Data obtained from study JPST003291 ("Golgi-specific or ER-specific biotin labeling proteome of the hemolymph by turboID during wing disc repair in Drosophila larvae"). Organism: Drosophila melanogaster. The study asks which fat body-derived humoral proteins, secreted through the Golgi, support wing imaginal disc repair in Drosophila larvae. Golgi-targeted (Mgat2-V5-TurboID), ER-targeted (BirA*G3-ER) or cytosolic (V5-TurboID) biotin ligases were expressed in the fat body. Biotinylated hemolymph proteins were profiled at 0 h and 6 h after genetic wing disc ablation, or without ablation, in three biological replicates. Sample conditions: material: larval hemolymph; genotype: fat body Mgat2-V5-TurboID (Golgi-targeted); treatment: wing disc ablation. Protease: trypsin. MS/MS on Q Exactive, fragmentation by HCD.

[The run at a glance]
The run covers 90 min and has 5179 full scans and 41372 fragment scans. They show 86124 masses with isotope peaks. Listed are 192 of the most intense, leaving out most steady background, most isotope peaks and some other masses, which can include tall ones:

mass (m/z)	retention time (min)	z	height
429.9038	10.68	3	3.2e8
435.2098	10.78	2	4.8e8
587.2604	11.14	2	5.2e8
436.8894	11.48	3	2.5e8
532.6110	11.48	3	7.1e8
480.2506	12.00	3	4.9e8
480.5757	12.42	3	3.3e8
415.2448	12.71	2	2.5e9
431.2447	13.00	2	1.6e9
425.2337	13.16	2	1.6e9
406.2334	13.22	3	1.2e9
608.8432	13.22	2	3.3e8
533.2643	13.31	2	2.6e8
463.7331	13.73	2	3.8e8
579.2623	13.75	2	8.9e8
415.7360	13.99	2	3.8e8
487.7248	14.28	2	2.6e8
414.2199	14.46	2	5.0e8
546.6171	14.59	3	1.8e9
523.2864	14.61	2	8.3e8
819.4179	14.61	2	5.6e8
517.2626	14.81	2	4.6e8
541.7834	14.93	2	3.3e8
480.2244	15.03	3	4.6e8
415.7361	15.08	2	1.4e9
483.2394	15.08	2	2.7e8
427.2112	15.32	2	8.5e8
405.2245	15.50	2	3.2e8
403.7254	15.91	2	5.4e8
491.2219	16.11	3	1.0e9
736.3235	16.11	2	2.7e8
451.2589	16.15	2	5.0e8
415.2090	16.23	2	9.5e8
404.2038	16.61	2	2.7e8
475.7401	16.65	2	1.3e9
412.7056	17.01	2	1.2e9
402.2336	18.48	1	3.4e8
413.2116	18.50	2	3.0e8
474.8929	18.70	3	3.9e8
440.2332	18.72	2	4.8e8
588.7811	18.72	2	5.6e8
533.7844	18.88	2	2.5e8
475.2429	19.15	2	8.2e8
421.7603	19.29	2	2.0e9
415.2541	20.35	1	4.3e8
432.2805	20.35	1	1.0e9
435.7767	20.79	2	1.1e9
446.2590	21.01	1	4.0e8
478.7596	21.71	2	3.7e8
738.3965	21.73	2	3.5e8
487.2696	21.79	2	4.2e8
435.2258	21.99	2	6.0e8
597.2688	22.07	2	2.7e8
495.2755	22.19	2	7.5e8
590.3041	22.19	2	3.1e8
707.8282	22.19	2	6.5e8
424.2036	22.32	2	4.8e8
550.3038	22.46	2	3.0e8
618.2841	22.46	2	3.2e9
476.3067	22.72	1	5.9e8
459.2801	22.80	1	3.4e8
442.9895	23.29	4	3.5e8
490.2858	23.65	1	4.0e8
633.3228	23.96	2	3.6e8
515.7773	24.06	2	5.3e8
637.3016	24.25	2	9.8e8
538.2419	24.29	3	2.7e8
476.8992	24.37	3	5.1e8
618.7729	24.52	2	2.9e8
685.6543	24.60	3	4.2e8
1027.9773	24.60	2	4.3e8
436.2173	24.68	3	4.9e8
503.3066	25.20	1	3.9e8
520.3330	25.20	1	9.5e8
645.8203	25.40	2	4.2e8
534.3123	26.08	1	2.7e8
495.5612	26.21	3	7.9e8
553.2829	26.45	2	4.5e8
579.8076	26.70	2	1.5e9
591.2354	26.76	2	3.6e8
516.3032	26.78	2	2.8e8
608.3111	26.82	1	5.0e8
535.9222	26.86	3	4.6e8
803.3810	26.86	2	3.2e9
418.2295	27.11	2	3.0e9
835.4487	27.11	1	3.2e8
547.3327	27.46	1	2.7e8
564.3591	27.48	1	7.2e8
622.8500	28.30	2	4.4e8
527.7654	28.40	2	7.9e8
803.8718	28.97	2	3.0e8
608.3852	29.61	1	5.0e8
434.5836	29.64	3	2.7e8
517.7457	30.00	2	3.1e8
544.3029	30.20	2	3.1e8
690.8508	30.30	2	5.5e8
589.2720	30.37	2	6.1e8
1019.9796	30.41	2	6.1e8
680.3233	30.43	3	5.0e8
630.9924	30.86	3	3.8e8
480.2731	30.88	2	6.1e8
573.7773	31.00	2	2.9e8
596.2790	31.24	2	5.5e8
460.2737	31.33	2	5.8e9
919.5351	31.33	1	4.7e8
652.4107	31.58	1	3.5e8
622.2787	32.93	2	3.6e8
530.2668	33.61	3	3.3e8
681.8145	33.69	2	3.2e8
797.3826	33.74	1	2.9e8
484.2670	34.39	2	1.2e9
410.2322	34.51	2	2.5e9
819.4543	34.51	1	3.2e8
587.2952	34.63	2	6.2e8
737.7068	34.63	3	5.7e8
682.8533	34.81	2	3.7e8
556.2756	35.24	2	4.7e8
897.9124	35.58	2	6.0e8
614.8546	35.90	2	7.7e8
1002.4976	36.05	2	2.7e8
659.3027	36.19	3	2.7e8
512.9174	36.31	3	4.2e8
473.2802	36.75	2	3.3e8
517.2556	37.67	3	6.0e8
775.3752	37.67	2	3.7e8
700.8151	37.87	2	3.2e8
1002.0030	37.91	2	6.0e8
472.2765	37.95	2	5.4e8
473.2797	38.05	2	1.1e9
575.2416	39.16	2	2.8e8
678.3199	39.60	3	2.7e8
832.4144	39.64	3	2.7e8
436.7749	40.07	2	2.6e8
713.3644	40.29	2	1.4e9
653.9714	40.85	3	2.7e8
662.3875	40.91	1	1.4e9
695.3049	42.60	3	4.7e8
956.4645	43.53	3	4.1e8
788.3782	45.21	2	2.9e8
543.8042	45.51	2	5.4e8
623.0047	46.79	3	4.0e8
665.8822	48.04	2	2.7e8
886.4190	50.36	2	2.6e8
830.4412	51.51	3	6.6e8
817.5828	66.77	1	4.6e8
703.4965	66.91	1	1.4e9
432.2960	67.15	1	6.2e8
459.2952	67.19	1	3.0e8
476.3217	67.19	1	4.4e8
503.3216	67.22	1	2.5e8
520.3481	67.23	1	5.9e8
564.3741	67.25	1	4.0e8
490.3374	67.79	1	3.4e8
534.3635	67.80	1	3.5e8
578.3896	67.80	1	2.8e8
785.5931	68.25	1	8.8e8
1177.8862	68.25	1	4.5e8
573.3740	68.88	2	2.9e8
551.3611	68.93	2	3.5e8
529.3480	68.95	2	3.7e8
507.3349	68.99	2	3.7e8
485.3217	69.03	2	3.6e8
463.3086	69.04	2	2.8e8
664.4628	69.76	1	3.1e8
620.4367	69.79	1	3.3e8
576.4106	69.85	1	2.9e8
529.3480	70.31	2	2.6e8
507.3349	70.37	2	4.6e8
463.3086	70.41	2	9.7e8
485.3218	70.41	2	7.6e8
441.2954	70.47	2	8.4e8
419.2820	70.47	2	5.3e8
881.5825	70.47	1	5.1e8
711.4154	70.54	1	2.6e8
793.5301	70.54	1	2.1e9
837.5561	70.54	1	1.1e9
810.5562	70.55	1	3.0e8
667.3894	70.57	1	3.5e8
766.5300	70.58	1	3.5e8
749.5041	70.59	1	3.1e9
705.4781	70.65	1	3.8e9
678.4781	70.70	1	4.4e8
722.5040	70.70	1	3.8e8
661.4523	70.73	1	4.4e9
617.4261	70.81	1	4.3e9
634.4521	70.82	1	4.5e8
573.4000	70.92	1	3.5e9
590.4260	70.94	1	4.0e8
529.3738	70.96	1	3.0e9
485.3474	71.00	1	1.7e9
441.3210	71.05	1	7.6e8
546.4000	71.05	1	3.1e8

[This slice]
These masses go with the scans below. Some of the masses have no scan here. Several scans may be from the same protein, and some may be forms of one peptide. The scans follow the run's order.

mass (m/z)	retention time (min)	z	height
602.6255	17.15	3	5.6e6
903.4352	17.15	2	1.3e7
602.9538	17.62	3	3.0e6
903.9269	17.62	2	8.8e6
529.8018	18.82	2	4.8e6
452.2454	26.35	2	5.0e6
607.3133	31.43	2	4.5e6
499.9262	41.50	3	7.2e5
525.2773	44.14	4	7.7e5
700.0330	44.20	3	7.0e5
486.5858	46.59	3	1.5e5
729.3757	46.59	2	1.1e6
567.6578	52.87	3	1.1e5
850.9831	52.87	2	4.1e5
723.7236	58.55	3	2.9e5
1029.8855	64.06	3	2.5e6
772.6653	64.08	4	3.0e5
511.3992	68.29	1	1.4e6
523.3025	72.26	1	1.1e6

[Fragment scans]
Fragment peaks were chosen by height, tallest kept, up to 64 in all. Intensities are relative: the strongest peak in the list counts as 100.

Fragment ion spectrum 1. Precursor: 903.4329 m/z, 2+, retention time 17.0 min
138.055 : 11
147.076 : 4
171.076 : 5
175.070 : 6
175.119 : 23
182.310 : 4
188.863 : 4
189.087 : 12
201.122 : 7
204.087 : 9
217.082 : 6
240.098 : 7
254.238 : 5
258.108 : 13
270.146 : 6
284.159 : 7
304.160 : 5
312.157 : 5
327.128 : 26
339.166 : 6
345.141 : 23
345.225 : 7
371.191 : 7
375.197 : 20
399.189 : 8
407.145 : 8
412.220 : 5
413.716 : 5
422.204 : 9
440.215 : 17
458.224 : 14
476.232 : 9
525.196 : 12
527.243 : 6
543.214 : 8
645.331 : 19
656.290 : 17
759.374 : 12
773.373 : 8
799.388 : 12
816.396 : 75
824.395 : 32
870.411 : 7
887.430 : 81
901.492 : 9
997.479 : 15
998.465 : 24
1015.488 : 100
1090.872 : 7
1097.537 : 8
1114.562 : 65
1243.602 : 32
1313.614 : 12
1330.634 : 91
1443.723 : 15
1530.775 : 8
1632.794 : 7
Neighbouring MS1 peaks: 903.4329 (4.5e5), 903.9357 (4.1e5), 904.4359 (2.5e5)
Best match: SSTSLSEVQAGNGNVAER
Chance of being right: 99%
Peak annotations: 147.076 is a(2); 171.076 is ST-H2O internal; 175.070 is b(2); 175.119 is y(1); 189.087 is ST internal; 201.122 is SL internal; 217.082 is SE internal; 258.108 is b(3)-H2O; 304.160 is y(2); 345.141 is b(4)-H2O; 375.197 is y(3); 458.224 is b(5)-H2O; 476.232 is b(5); 645.331 is y(6); 759.374 is y(7); 773.373 is b(8)-H2O; 816.396 is y(8); 870.411 is y(9)-NH3; 887.430 is y(9); 997.479 is y(10)-H2O; 998.465 is y(10)-NH3; 1015.488 is y(10); 1097.537 is y(11)-NH3; 1114.562 is y(11); 1243.602 is y(12); 1313.614 is y(13)-NH3; 1330.634 is y(13); 1443.723 is y(14)

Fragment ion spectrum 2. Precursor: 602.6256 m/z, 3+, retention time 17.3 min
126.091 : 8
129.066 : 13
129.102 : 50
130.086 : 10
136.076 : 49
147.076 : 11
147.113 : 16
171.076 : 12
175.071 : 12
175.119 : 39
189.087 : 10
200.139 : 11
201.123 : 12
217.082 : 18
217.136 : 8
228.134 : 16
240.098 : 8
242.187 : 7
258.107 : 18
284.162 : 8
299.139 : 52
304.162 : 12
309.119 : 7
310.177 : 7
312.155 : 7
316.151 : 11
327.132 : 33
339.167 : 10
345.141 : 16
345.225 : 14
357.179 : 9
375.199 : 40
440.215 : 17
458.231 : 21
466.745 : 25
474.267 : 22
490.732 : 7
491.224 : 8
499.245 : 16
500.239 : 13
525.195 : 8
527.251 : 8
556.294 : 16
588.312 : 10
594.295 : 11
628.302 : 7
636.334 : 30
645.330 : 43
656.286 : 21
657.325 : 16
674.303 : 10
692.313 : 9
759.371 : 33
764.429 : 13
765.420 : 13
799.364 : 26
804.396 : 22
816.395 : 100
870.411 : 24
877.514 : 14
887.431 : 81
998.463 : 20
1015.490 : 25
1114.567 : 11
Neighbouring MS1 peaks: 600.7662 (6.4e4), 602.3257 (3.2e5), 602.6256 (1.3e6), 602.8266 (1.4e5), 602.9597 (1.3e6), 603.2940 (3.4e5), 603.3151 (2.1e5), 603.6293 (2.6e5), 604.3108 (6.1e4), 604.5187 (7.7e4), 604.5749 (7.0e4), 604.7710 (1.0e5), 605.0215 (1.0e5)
The same neutral mass as scan 1, at another charge and at about the same time. Shared peaks include scan 1's y(2), y(3), y(6), y(7), y(8), y(9), y(10) and y(11).
Best match: SSTSLSEVQAGNGNVAER
Chance of being right: 99%
Peak annotations: 129.066 is AG internal; 147.076 is a(2); 171.076 is ST-H2O internal; 175.071 is b(2); 175.119 is y(1); 189.087 is ST internal; 200.139 is VQ-CO internal; 201.123 is SL internal; 217.082 is SE internal; 228.134 is VQ internal; 258.107 is b(3)-H2O; 304.162 is y(2); 316.151 is SEV internal; 339.167 is EVQ-H2O internal; 345.141 is b(4)-H2O; 357.179 is EVQ internal; 375.199 is y(3); 458.231 is b(5)-H2O; 474.267 is y(4); 499.245 is y(10)-H2O++; 588.312 is y(5); 628.302 is y(6)-NH3; 645.330 is y(6); 674.303 is b(7)-H2O; 692.313 is b(7); 759.371 is y(7); 799.364 is y(8)-NH3; 816.395 is y(8); 870.411 is y(9)-NH3; 887.431 is y(9); 998.463 is y(10)-NH3; 1015.490 is y(10); 1114.567 is y(11)
Likely also present: YYLKPYTQK, charge 2, m/z 602.32; its peaks: 147.113 is y(1); 327.132 is b(2); 440.215 is b(3); 636.334 is y(5); 764.429 is y(6); 877.514 is y(7)

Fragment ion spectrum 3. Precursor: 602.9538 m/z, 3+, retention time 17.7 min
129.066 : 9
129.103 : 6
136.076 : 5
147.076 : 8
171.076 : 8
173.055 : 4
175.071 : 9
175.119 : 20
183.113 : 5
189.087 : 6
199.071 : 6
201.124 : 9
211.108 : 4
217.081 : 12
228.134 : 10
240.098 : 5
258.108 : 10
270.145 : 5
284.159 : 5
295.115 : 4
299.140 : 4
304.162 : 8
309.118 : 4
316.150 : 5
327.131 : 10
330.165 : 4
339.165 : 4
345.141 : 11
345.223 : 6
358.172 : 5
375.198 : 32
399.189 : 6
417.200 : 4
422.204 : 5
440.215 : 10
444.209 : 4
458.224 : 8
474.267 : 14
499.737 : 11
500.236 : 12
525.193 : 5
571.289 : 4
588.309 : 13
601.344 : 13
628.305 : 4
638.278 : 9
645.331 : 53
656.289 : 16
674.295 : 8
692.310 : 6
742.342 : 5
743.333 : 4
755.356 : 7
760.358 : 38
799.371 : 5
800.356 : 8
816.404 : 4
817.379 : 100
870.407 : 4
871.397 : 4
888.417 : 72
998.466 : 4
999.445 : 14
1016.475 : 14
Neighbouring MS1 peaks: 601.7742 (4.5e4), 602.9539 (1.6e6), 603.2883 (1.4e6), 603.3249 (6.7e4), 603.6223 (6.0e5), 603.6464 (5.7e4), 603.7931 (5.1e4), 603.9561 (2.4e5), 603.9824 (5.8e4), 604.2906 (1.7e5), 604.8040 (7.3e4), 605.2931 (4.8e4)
Against scan 2, this peptide measures about 0.98 Da heavier. The peaks in common include scan 2's b(2), b(7), y(1), y(2), y(3), y(4), y(5) and y(6). Shifted by that mass: that scan's y(7) to 760.358, y(8) to 817.379, y(9) to 888.417, y(10) to 1016.475.
Best match: SSTSLSEVQAGN(deam)GNVAER
Chance of being right: 99%
Peak annotations: 129.066 is AG internal; 147.076 is a(2); 171.076 is ST-H2O internal; 173.055 is GN(deam) internal; 175.071 is b(2); 175.119 is y(1); 183.113 is SL-H2O internal; 189.087 is ST internal; 199.071 is SE-H2O internal; 201.124 is SL internal; 217.081 is SE internal; 228.134 is VQ internal; 258.108 is b(3)-H2O; 304.162 is y(2); 316.150 is SEV internal; 330.165 is LSE internal; 345.141 is b(4)-H2O; 358.172 is y(3)-NH3; 375.198 is y(3); 417.200 is SLSE internal; 444.209 is SEVQ internal; 458.224 is b(5)-H2O; 474.267 is y(4); 499.737 is y(10)-H2O++; 500.236 is y(10)-H2O++ 13C; 571.289 is y(5)-NH3; 588.309 is y(5); 628.305 is y(6)-NH3; 645.331 is y(6); 674.295 is b(7)-H2O; 692.310 is b(7); 742.342 is y(7)-H2O; 743.333 is y(7)-NH3; 760.358 is y(7); 799.371 is y(8)-H2O; 800.356 is y(8)-NH3; 817.379 is y(8); 870.407 is y(9)-H2O; 871.397 is y(9)-NH3; 888.417 is y(9); 998.466 is y(10)-H2O; 999.445 is y(10)-NH3; 1016.475 is y(10)

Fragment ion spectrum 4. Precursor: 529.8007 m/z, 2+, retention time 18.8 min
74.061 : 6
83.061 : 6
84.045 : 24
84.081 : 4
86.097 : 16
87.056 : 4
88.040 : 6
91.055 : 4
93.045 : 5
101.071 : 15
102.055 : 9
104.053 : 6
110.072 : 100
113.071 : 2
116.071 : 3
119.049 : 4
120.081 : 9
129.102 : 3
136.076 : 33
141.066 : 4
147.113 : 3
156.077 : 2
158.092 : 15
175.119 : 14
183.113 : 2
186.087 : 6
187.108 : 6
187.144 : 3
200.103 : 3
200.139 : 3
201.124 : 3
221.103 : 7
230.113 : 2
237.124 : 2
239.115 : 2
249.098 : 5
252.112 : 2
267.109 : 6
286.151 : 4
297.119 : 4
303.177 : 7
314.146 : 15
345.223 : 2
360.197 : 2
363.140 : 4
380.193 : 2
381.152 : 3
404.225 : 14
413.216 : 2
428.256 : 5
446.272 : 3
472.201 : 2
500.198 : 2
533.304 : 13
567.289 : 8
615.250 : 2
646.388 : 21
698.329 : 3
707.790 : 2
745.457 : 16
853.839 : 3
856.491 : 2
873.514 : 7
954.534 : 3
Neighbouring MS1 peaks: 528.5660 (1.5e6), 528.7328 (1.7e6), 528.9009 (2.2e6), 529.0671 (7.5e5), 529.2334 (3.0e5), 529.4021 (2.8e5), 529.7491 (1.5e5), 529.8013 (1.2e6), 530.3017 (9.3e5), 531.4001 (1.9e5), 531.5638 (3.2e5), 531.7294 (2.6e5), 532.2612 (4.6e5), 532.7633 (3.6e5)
Best match: NAQVLSTGLR
Chance of being right: 99%
Peak annotations: 74.061 is Imm-T; 84.045 is Imm-Q-NH3; 86.097 is Imm-L/I; 87.056 is a(1); 101.071 is Imm-Q; 158.092 is a(2); 175.119 is y(1); 186.087 is b(2); 286.151 is a(3); 297.119 is b(3)-NH3; 314.146 is b(3); 345.223 is y(3); 413.216 is b(4); 446.272 is y(4); 533.304 is y(5); 646.388 is y(6); 745.457 is y(7); 856.491 is y(8)-NH3; 873.514 is y(8)

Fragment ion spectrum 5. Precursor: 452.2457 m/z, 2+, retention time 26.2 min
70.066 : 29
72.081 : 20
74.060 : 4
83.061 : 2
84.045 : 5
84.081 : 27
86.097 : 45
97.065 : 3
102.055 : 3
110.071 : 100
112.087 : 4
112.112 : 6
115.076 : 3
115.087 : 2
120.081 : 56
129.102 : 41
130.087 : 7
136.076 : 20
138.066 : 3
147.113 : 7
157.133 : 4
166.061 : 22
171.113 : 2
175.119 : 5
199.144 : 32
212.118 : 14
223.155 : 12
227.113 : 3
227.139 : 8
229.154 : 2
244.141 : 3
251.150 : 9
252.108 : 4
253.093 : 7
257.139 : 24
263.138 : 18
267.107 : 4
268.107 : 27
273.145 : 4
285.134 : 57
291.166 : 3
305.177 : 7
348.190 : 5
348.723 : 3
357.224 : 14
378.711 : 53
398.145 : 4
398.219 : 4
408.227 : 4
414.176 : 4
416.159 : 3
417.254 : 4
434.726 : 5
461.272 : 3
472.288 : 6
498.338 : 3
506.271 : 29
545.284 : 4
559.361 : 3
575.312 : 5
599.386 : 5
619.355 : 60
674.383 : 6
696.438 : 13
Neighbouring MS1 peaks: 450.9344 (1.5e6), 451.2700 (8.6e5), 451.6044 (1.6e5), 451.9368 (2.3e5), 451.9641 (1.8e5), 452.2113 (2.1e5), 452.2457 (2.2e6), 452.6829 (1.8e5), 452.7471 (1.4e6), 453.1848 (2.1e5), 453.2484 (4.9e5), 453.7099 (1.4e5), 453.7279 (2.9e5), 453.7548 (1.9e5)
Best match: FHLSRPF
Chance of being right: 85%
Next best: other (15%)
Peak annotations: 70.066 is Imm-P; 86.097 is Imm-L/I; 110.071 is Imm-H; 112.087 is Imm-R-NH3; 120.081 is Imm-F; 223.155 is HL-CO internal; 244.141 is SR internal; 251.150 is HL internal; 257.139 is a(2); 263.138 is y(2); 285.134 is b(2); 357.224 is LSR internal; 378.711 is y(6)++; 398.219 is b(3); 506.271 is y(4); 619.355 is y(5)

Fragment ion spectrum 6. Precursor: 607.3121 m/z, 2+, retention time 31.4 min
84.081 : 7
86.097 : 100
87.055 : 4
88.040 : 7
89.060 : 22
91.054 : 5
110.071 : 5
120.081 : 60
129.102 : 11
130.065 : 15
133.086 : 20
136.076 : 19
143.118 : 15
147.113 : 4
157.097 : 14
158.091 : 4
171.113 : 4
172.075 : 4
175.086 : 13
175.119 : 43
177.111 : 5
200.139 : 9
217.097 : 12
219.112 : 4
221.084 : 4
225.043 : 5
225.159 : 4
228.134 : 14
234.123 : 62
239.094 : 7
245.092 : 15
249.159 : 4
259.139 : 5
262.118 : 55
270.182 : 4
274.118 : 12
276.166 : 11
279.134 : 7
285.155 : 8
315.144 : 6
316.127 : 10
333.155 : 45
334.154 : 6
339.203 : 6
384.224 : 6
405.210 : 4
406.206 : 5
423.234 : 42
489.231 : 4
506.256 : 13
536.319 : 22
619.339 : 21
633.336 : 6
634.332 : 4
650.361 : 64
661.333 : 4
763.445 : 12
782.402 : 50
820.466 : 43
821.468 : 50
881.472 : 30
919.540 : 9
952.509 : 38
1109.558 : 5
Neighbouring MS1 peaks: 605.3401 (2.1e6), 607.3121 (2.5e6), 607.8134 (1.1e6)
Best match: NFAVYLTTER
Chance of being right: 98%
Peak annotations: 86.097 is Imm-L/I; 87.055 is a(1); 120.081 is Imm-F; 136.076 is Imm-Y; 143.118 is AV-CO internal; 158.091 is y(1)-NH3; 171.113 is AV internal; 175.119 is y(1); 219.112 is FA internal; 234.123 is a(2); 245.092 is b(2)-NH3; 262.118 is b(2); 315.144 is b(3)-H2O; 316.127 is b(3)-NH3; 333.155 is b(3); 405.210 is y(3); 489.231 is y(4)-NH3; 506.256 is y(4); 619.339 is y(5); 782.402 is y(6); 881.472 is y(7); 952.509 is y(8)

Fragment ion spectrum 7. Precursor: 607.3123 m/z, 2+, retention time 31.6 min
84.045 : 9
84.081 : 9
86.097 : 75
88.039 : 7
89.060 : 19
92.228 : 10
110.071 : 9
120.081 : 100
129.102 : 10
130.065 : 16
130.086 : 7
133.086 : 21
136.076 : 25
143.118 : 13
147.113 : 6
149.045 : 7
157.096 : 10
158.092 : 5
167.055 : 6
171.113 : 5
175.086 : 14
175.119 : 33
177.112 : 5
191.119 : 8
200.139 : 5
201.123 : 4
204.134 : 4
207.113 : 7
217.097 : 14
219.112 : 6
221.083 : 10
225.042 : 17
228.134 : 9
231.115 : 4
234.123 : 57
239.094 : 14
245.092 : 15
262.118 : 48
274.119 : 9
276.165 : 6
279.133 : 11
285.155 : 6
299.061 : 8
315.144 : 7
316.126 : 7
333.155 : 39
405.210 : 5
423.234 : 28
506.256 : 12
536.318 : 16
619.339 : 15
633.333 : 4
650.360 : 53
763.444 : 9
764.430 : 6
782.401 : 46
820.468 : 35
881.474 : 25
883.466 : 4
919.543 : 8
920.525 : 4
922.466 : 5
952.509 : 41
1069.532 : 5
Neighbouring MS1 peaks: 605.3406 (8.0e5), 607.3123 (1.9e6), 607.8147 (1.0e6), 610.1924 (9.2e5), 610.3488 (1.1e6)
Same precursor as scan 6 and at about the same time. Recurring here: scan 6's b(3), y(1), y(3), y(4), y(5), y(6), y(7) and y(8).
Best match: NFAVYLTTER
Chance of being right: 99%
Peak annotations: 84.045 is Imm-E-H2O; 86.097 is Imm-L/I; 120.081 is Imm-F; 136.076 is Imm-Y; 143.118 is AV-CO internal; 158.092 is y(1)-NH3; 171.113 is AV internal; 175.119 is y(1); 191.119 is FA-CO internal; 219.112 is FA internal; 234.123 is a(2); 245.092 is b(2)-NH3; 262.118 is b(2); 315.144 is b(3)-H2O; 316.126 is b(3)-NH3; 333.155 is b(3); 405.210 is y(3); 506.256 is y(4); 619.339 is y(5); 782.401 is y(6); 881.474 is y(7); 952.509 is y(8)

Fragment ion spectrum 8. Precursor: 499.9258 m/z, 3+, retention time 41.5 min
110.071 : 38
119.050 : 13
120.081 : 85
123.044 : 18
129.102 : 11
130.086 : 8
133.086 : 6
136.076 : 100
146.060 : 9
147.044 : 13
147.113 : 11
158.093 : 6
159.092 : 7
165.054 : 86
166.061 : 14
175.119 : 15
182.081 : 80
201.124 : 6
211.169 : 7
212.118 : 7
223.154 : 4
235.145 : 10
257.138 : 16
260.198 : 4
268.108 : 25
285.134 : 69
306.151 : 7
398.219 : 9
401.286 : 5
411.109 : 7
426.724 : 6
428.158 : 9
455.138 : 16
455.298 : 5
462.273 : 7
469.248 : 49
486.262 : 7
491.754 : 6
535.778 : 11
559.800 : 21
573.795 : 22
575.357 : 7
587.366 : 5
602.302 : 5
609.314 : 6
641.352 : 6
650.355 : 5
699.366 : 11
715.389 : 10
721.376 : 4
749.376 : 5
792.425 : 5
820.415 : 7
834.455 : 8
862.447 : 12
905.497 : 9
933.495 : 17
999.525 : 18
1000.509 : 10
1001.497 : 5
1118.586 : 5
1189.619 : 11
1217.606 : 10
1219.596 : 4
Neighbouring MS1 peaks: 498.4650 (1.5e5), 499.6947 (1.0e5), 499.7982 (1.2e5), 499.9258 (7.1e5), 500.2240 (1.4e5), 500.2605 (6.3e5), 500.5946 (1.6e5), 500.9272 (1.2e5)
Best match: FHLSRPFNFAVY
Chance of being right: 99%
Peak annotations: 110.071 is Imm-H; 120.081 is Imm-F; 136.076 is Imm-Y; 182.081 is y(1); 201.124 is LS internal; 257.138 is a(2); 285.134 is b(2); 398.219 is b(3); 491.754 is b(8)-NH3++; 573.795 is b(9)++; 609.314 is b(10)++; 641.352 is b(5); 721.376 is b(6)-NH3; 999.525 is b(8)

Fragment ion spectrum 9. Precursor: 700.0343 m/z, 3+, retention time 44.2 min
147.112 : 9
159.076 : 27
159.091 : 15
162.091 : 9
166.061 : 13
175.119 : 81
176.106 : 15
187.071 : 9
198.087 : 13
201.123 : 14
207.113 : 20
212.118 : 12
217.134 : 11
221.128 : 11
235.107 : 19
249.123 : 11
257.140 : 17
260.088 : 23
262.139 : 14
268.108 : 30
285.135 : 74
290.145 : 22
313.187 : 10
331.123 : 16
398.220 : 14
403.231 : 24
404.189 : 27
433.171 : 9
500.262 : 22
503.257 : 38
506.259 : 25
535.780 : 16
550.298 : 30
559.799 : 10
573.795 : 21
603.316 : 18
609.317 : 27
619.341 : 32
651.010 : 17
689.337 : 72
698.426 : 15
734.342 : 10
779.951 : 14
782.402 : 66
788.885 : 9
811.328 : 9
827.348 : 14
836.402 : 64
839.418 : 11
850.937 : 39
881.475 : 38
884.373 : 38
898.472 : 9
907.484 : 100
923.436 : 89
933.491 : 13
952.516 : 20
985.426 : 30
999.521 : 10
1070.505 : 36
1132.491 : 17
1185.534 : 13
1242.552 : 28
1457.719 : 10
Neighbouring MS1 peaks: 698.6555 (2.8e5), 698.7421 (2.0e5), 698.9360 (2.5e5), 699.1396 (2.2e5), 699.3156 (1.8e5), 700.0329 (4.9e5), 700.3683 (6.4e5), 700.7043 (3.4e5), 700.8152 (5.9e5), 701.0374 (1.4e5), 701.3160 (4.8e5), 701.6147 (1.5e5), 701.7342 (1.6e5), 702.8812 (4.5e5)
Compared with scan 8, the neutral mass is about 600.33 Da heavier. Shared peaks include scan 8's b(2), b(3), b(8), b(9)++ and b(10)++. Shifted by that mass: that scan's y(1) to 782.402 (y(6) here).
Best match: FHLSRPFNFAVYLTTER
Chance of being right: 99%
Peak annotations: 175.119 is y(1); 257.140 is a(2); 285.135 is b(2); 398.220 is b(3); 500.262 is b(8)++; 506.259 is y(4); 550.298 is y(9)++; 573.795 is b(9)++; 609.317 is b(10)++; 619.341 is y(5); 651.010 is y(16)+++; 782.402 is y(6); 850.937 is y(14)++; 881.475 is y(7); 898.472 is y(15)-H2O++; 907.484 is y(15)++; 952.516 is y(8); 999.521 is b(8); 1457.719 is y(12)
Likely also present: ASGDFSFWVNDR, charge 2, m/z 700.82; its peaks: 159.076 is b(2); 290.145 is y(2); 331.123 is b(4); 404.189 is y(3); 503.257 is y(4); 689.337 is y(5); 836.402 is y(6); 923.436 is y(7); 1070.505 is y(8); 1185.534 is y(9); 1242.552 is y(10)

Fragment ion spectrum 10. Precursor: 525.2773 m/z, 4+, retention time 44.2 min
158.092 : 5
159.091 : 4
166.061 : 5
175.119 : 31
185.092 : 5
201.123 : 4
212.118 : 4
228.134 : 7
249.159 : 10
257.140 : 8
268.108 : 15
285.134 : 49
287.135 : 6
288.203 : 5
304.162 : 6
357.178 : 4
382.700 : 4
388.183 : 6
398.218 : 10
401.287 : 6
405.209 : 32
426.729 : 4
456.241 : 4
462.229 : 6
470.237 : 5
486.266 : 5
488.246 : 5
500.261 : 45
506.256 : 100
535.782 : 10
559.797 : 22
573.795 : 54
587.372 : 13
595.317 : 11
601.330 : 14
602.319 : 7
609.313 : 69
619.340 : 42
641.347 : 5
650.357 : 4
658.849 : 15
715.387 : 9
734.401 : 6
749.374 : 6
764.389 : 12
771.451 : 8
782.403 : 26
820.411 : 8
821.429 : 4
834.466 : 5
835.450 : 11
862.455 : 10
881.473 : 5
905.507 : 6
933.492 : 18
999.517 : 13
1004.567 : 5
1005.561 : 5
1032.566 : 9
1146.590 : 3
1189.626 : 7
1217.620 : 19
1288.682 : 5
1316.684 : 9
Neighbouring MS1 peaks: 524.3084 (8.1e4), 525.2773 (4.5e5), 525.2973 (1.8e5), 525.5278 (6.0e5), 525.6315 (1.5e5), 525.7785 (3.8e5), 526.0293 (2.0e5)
The same neutral mass as scan 9, at another charge and at about the same time. Recurring here: scan 9's b(8)++, b(9)++, b(10)++, y(1), y(4), y(5), y(6) and y(7).
Best match: FHLSRPFNFAVYLTTER
Chance of being right: 99%
Peak annotations: 158.092 is y(1)-NH3; 175.119 is y(1); 201.123 is LS internal; 257.140 is a(2); 285.134 is b(2); 287.135 is y(2)-NH3; 304.162 is y(2); 382.700 is y(6)-H2O++; 388.183 is y(3)-NH3; 398.218 is b(3); 405.209 is y(3); 488.246 is y(4)-H2O; 500.261 is b(8)++; 506.256 is y(4); 573.795 is b(9)++; 601.330 is y(5)-H2O; 602.319 is y(5)-NH3; 609.313 is b(10)++; 619.340 is y(5); 641.347 is b(5); 658.849 is b(11)++; 764.389 is y(6)-H2O; 782.403 is y(6); 881.473 is y(7); 999.517 is b(8); 1146.590 is b(9); 1189.626 is a(10); 1217.620 is b(10); 1316.684 is b(11)

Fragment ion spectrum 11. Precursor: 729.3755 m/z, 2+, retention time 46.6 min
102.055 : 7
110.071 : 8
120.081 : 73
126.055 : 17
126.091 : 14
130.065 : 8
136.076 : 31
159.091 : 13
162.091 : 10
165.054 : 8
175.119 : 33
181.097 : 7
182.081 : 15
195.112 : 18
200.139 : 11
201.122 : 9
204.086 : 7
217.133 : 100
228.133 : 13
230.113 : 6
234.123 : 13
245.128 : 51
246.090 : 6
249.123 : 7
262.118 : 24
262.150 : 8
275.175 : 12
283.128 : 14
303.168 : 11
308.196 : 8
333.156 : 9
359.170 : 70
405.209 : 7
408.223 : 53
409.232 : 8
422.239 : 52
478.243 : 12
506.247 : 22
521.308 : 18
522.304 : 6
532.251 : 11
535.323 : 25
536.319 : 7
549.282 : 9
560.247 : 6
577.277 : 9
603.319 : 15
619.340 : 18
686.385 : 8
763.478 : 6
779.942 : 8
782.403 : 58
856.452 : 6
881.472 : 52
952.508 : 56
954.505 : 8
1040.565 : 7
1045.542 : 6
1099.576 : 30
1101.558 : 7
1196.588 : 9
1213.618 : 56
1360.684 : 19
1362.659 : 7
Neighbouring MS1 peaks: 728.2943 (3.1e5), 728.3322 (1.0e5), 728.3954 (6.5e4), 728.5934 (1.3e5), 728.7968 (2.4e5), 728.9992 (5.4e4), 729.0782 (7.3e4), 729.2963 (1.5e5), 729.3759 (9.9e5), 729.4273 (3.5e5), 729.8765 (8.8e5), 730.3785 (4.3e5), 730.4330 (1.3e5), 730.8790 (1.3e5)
Against scan 7, this peptide measures about 244.13 Da heavier. The peaks in common include that scan's y(1), y(3), y(5), y(6) and y(7). Shifted by that mass: that scan's b(3) to 577.277 (b(5) here).
Best match: PFNFAVYLTTER
Chance of being right: 99%
Peak annotations: 102.055 is Imm-E; 120.081 is Imm-F; 136.076 is Imm-Y; 175.119 is y(1); 217.133 is a(2); 234.123 is FN-CO internal; 245.128 is b(2); 262.118 is FN internal; 333.156 is NFA internal; 359.170 is b(3); 405.209 is y(3); 549.282 is a(5); 560.247 is b(5)-NH3; 577.277 is b(5); 619.340 is y(5); 782.403 is y(6); 881.472 is y(7); 1099.576 is y(9); 1196.588 is y(10)-NH3; 1213.618 is y(10); 1360.684 is y(11)

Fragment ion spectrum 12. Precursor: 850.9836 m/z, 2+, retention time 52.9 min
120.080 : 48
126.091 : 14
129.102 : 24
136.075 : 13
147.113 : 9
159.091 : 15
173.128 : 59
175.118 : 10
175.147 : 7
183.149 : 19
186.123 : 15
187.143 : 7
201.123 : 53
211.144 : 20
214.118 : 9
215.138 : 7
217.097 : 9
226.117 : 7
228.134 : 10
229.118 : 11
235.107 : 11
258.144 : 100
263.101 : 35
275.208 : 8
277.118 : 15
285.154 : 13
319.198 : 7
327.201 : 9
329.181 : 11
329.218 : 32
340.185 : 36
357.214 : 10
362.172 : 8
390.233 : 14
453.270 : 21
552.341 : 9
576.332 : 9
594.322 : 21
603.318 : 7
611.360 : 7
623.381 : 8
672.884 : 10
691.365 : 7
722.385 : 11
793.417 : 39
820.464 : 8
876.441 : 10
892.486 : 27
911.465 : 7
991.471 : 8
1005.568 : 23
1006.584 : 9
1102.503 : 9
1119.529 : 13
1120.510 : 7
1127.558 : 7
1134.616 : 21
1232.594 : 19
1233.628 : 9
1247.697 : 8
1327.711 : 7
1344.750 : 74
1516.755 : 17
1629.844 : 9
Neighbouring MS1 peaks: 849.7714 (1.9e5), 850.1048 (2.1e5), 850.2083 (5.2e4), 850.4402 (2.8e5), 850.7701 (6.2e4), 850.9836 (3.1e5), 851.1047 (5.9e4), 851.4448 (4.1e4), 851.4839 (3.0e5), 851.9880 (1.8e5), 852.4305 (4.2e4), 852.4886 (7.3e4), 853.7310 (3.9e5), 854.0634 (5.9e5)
Best match: SIGVPLELVAQGFAATK
Chance of being right: 99%
Peak annotations: 120.080 is Imm-F; 129.102 is y(1)-H2O; 147.113 is y(1); 173.128 is a(2); 183.149 is PL-CO internal; 201.123 is b(2); 211.144 is PL internal; 258.144 is b(3); 319.198 is y(3); 329.218 is a(4); 340.185 is PLE internal; 357.214 is b(4); 390.233 is y(4); 453.270 is PLEL internal; 552.341 is PLELV internal; 594.322 is y(6); 672.884 is y(13)++; 722.385 is y(7); 793.417 is y(8); 892.486 is y(9); 1005.568 is y(10); 1134.616 is y(11); 1247.697 is y(12); 1327.711 is y(13)-NH3; 1344.750 is y(13)

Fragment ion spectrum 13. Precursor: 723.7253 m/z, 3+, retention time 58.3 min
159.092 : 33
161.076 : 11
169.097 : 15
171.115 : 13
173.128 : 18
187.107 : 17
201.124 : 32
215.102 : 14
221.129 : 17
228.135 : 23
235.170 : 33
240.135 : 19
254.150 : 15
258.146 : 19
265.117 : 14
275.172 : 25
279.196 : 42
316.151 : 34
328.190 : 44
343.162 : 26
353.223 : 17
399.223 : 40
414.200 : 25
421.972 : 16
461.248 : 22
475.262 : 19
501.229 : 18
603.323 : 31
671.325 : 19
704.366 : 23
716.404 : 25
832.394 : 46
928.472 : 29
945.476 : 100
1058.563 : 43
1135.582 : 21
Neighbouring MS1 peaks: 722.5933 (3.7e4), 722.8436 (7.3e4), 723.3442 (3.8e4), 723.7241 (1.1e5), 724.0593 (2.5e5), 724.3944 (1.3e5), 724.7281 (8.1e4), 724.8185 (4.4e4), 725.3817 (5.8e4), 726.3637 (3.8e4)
Best match: VDLAVSLDINAILEQNWQK
Chance of being right: 90%
Peak annotations: 159.092 is Imm-W; 173.128 is SL-CO internal; 187.107 is a(2); 201.124 is SL internal; 215.102 is b(2); 228.135 is IN internal; 258.146 is y(2)-NH3; 275.172 is y(2); 316.151 is SLD internal; 328.190 is b(3); 343.162 is DIN internal; 399.223 is b(4); 414.200 is DINA internal; 461.248 is y(3); 832.394 is y(6); 945.476 is y(7); 1058.563 is y(8)

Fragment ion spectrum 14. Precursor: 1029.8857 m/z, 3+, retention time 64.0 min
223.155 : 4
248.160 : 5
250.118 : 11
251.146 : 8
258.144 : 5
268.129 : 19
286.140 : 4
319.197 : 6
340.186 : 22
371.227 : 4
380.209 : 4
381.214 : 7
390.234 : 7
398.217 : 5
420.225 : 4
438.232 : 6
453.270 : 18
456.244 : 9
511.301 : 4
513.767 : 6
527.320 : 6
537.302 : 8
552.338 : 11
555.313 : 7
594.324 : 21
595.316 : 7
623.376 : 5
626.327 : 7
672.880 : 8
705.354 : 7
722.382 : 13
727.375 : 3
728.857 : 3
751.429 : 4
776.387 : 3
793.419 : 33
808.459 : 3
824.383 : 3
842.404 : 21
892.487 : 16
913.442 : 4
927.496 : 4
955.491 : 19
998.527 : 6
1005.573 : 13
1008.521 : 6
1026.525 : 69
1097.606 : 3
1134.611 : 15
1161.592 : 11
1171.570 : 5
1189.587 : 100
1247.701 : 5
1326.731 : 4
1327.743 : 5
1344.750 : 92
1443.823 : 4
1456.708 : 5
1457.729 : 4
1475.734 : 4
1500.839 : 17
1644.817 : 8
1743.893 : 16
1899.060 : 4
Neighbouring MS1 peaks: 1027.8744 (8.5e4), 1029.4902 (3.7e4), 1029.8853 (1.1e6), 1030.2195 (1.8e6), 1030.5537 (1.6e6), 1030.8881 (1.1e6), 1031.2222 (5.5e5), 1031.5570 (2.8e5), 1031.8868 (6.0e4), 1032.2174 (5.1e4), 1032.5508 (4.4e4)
Relative to scan 12, this peptide measures about 1386.68 Da heavier. The peaks in common include scan 12's y(7), y(8), y(9), y(10), y(11), y(12), y(13) and y(13)++. Moved by the same mass: scan 12's b(3) to 1644.817 (b(15) here), b(4) to 1743.893 (b(16) here).
Best match: HLFLDTDLAYPTSIGVPLELVAQGFAATK
Chance of being right: 99%
Peak annotations: 223.155 is a(2); 248.160 is y(2); 251.146 is b(2); 258.144 is SIG internal; 268.129 is PTS-H2O internal; 286.140 is PTS internal; 319.197 is y(3); 340.186 is PLE internal; 380.209 is b(3)-H2O; 390.234 is y(4); 398.217 is b(3); 438.232 is y(9)-NH3++; 453.270 is PLEL internal; 456.244 is PTSIG internal; 511.301 is b(4); 513.767 is b(9)++; 537.302 is y(5); 552.338 is PLELV internal; 555.313 is PTSIGV internal; 594.324 is y(6); 623.376 is PLELVA internal; 626.327 is b(5); 672.880 is y(13)++; 705.354 is y(7)-NH3; 722.382 is y(7); 727.375 is b(6); 728.857 is b(13)-H2O++; 776.387 is y(8)-NH3; 793.419 is y(8); 842.404 is b(7); 892.487 is y(9); 927.496 is a(8); 955.491 is b(8); 998.527 is a(9); 1005.573 is y(10); 1008.521 is b(9)-H2O; 1026.525 is b(9); 1134.611 is y(11); 1161.592 is a(10); 1171.570 is b(10)-H2O; 1189.587 is b(10); 1247.701 is y(12); 1326.731 is y(13)-H2O; 1327.743 is y(13)-H2O 13C; 1344.750 is y(13); 1443.823 is y(14); 1456.708 is b(13)-H2O; 1500.839 is y(15); 1644.817 is b(15); 1743.893 is b(16); 1899.060 is y(19)

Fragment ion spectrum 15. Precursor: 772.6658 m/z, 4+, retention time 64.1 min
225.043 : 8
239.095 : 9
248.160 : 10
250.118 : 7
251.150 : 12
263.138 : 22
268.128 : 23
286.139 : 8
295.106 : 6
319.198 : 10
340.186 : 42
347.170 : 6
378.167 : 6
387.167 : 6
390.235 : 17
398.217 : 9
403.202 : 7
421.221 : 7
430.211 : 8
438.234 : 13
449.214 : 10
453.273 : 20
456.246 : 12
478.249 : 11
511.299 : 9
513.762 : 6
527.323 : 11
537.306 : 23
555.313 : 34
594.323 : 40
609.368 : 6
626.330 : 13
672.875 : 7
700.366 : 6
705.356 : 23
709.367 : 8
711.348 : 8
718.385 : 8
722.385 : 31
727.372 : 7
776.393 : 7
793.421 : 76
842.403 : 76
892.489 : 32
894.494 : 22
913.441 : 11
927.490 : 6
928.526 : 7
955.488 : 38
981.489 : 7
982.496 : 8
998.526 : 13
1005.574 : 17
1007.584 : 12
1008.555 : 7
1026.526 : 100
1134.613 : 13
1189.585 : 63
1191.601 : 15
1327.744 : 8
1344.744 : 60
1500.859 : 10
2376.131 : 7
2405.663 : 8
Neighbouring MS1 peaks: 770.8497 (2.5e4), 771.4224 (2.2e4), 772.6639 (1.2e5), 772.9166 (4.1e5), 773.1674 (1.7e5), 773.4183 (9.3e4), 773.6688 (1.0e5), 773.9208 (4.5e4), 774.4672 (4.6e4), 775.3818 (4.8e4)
The same neutral mass as scan 14, at another charge and at about the same time. The peaks in common include scan 14's y(7), y(8), y(9), y(10), y(11), y(13), y(13)++ and y(15).
Best match: HLFLDTDLAYPTSIGVPLELVAQGFAATK
Chance of being right: 99%
Peak annotations: 248.160 is y(2); 251.150 is b(2); 268.128 is PTS-H2O internal; 286.139 is PTS internal; 319.198 is y(3); 340.186 is PLE internal; 347.170 is GFAA internal; 390.235 is y(4); 398.217 is b(3); 438.234 is y(9)-NH3++; 453.273 is PLEL internal; 456.246 is PTSIG internal; 478.249 is b(8)++; 511.299 is b(4); 513.762 is b(9)++; 537.306 is y(5); 555.313 is PTSIGV internal; 594.323 is y(6); 626.330 is b(5); 672.875 is y(13)++; 705.356 is y(7)-NH3; 709.367 is b(6)-H2O; 722.385 is y(7); 727.372 is b(6); 776.393 is y(8)-NH3; 793.421 is y(8); 842.403 is b(7); 892.489 is y(9); 927.490 is a(8); 955.488 is b(8); 998.526 is a(9); 1005.574 is y(10); 1026.526 is b(9); 1134.613 is y(11); 1189.585 is b(10); 1344.744 is y(13); 1500.859 is y(15)

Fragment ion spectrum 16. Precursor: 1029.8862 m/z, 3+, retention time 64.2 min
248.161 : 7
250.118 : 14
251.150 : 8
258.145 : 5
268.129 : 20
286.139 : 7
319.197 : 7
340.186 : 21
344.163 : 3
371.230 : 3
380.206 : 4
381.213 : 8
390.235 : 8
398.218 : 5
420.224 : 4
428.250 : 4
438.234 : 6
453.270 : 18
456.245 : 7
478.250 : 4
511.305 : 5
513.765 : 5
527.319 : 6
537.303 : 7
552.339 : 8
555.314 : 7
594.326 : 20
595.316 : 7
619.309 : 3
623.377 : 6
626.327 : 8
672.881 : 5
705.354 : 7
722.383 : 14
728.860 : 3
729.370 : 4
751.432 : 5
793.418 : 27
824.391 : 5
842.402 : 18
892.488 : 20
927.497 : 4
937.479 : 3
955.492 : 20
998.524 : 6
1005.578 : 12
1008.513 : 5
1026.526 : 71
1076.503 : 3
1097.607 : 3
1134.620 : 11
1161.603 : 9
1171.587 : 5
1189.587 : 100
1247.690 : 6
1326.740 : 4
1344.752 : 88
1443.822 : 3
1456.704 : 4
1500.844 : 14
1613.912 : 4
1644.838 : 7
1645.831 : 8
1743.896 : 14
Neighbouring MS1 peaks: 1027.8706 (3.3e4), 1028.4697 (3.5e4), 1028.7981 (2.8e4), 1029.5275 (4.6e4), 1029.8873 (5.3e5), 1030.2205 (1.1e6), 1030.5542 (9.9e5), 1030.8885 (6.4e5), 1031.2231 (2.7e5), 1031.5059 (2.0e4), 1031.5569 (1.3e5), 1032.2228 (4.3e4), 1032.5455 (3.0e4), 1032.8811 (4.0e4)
The same precursor as scan 14 and at about the same time. Shared peaks include scan 14's y(9), y(10), y(11), y(12), y(13), y(13)++, y(14) and y(15).
Best match: HLFLDTDLAYPTSIGVPLELVAQGFAATK
Chance of being right: 99%
Peak annotations: 248.161 is y(2); 251.150 is b(2); 258.145 is SIG internal; 268.129 is PTS-H2O internal; 286.139 is PTS internal; 319.197 is y(3); 340.186 is PLE internal; 380.206 is b(3)-H2O; 390.235 is y(4); 398.218 is b(3); 438.234 is y(9)-NH3++; 453.270 is PLEL internal; 456.245 is PTSIG internal; 478.250 is b(8)++; 511.305 is b(4); 513.765 is b(9)++; 537.303 is y(5); 552.339 is PLELV internal; 555.314 is PTSIGV internal; 594.326 is y(6); 623.377 is PLELVA internal; 626.327 is b(5); 672.881 is y(13)++; 705.354 is y(7)-NH3; 722.383 is y(7); 728.860 is b(13)-H2O++; 793.418 is y(8); 824.391 is b(7)-H2O; 842.402 is b(7); 892.488 is y(9); 927.497 is a(8); 937.479 is b(8)-H2O; 955.492 is b(8); 998.524 is a(9); 1005.578 is y(10); 1008.513 is b(9)-H2O; 1026.526 is b(9); 1134.620 is y(11); 1171.587 is b(10)-H2O; 1189.587 is b(10); 1247.690 is y(12); 1326.740 is y(13)-H2O; 1344.752 is y(13); 1443.822 is y(14); 1456.704 is b(13)-H2O; 1500.844 is y(15); 1613.912 is y(16); 1644.838 is b(15); 1645.831 is b(15) 13C; 1743.896 is b(16)

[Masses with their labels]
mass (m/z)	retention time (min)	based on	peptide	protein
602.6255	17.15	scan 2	SSTSLSEVQAGNGNVAER	apolpp
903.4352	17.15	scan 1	SSTSLSEVQAGNGNVAER	apolpp
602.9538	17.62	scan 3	SSTSLSEVQAGN(deam)GNVAER	apolpp
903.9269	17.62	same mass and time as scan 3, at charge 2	SSTSLSEVQAGN(deam)GNVAER	apolpp
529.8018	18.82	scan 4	NAQVLSTGLR	apolpp
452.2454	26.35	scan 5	FHLSRPF	apolpp
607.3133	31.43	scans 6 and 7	NFAVYLTTER	apolpp
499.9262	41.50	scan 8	FHLSRPFNFAVY	apolpp
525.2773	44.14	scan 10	FHLSRPFNFAVYLTTER	apolpp
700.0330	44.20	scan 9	FHLSRPFNFAVYLTTER	apolpp
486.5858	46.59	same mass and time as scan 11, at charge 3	PFNFAVYLTTER	apolpp
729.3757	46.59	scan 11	PFNFAVYLTTER	apolpp
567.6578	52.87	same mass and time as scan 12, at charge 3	SIGVPLELVAQGFAATK	apolpp
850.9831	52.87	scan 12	SIGVPLELVAQGFAATK	apolpp
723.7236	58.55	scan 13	VDLAVSLDINAILEQNWQK	apolpp
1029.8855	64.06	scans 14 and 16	HLFLDTDLAYPTSIGVPLELVAQGFAATK	apolpp
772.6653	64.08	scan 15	HLFLDTDLAYPTSIGVPLELVAQGFAATK	apolpp
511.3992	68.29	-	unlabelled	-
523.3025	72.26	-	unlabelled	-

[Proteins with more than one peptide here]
- Scans 1, 2, 3, 4, 5, 6, 7, 8, 9, 10, 11, 12, 13, 14, 15 and 16: 10 peptides of Apolipophorins (apolpp, Q9V496). These scans cover residues 785-832, 854-863, 952-969 and 977-993 of its 3351 residues.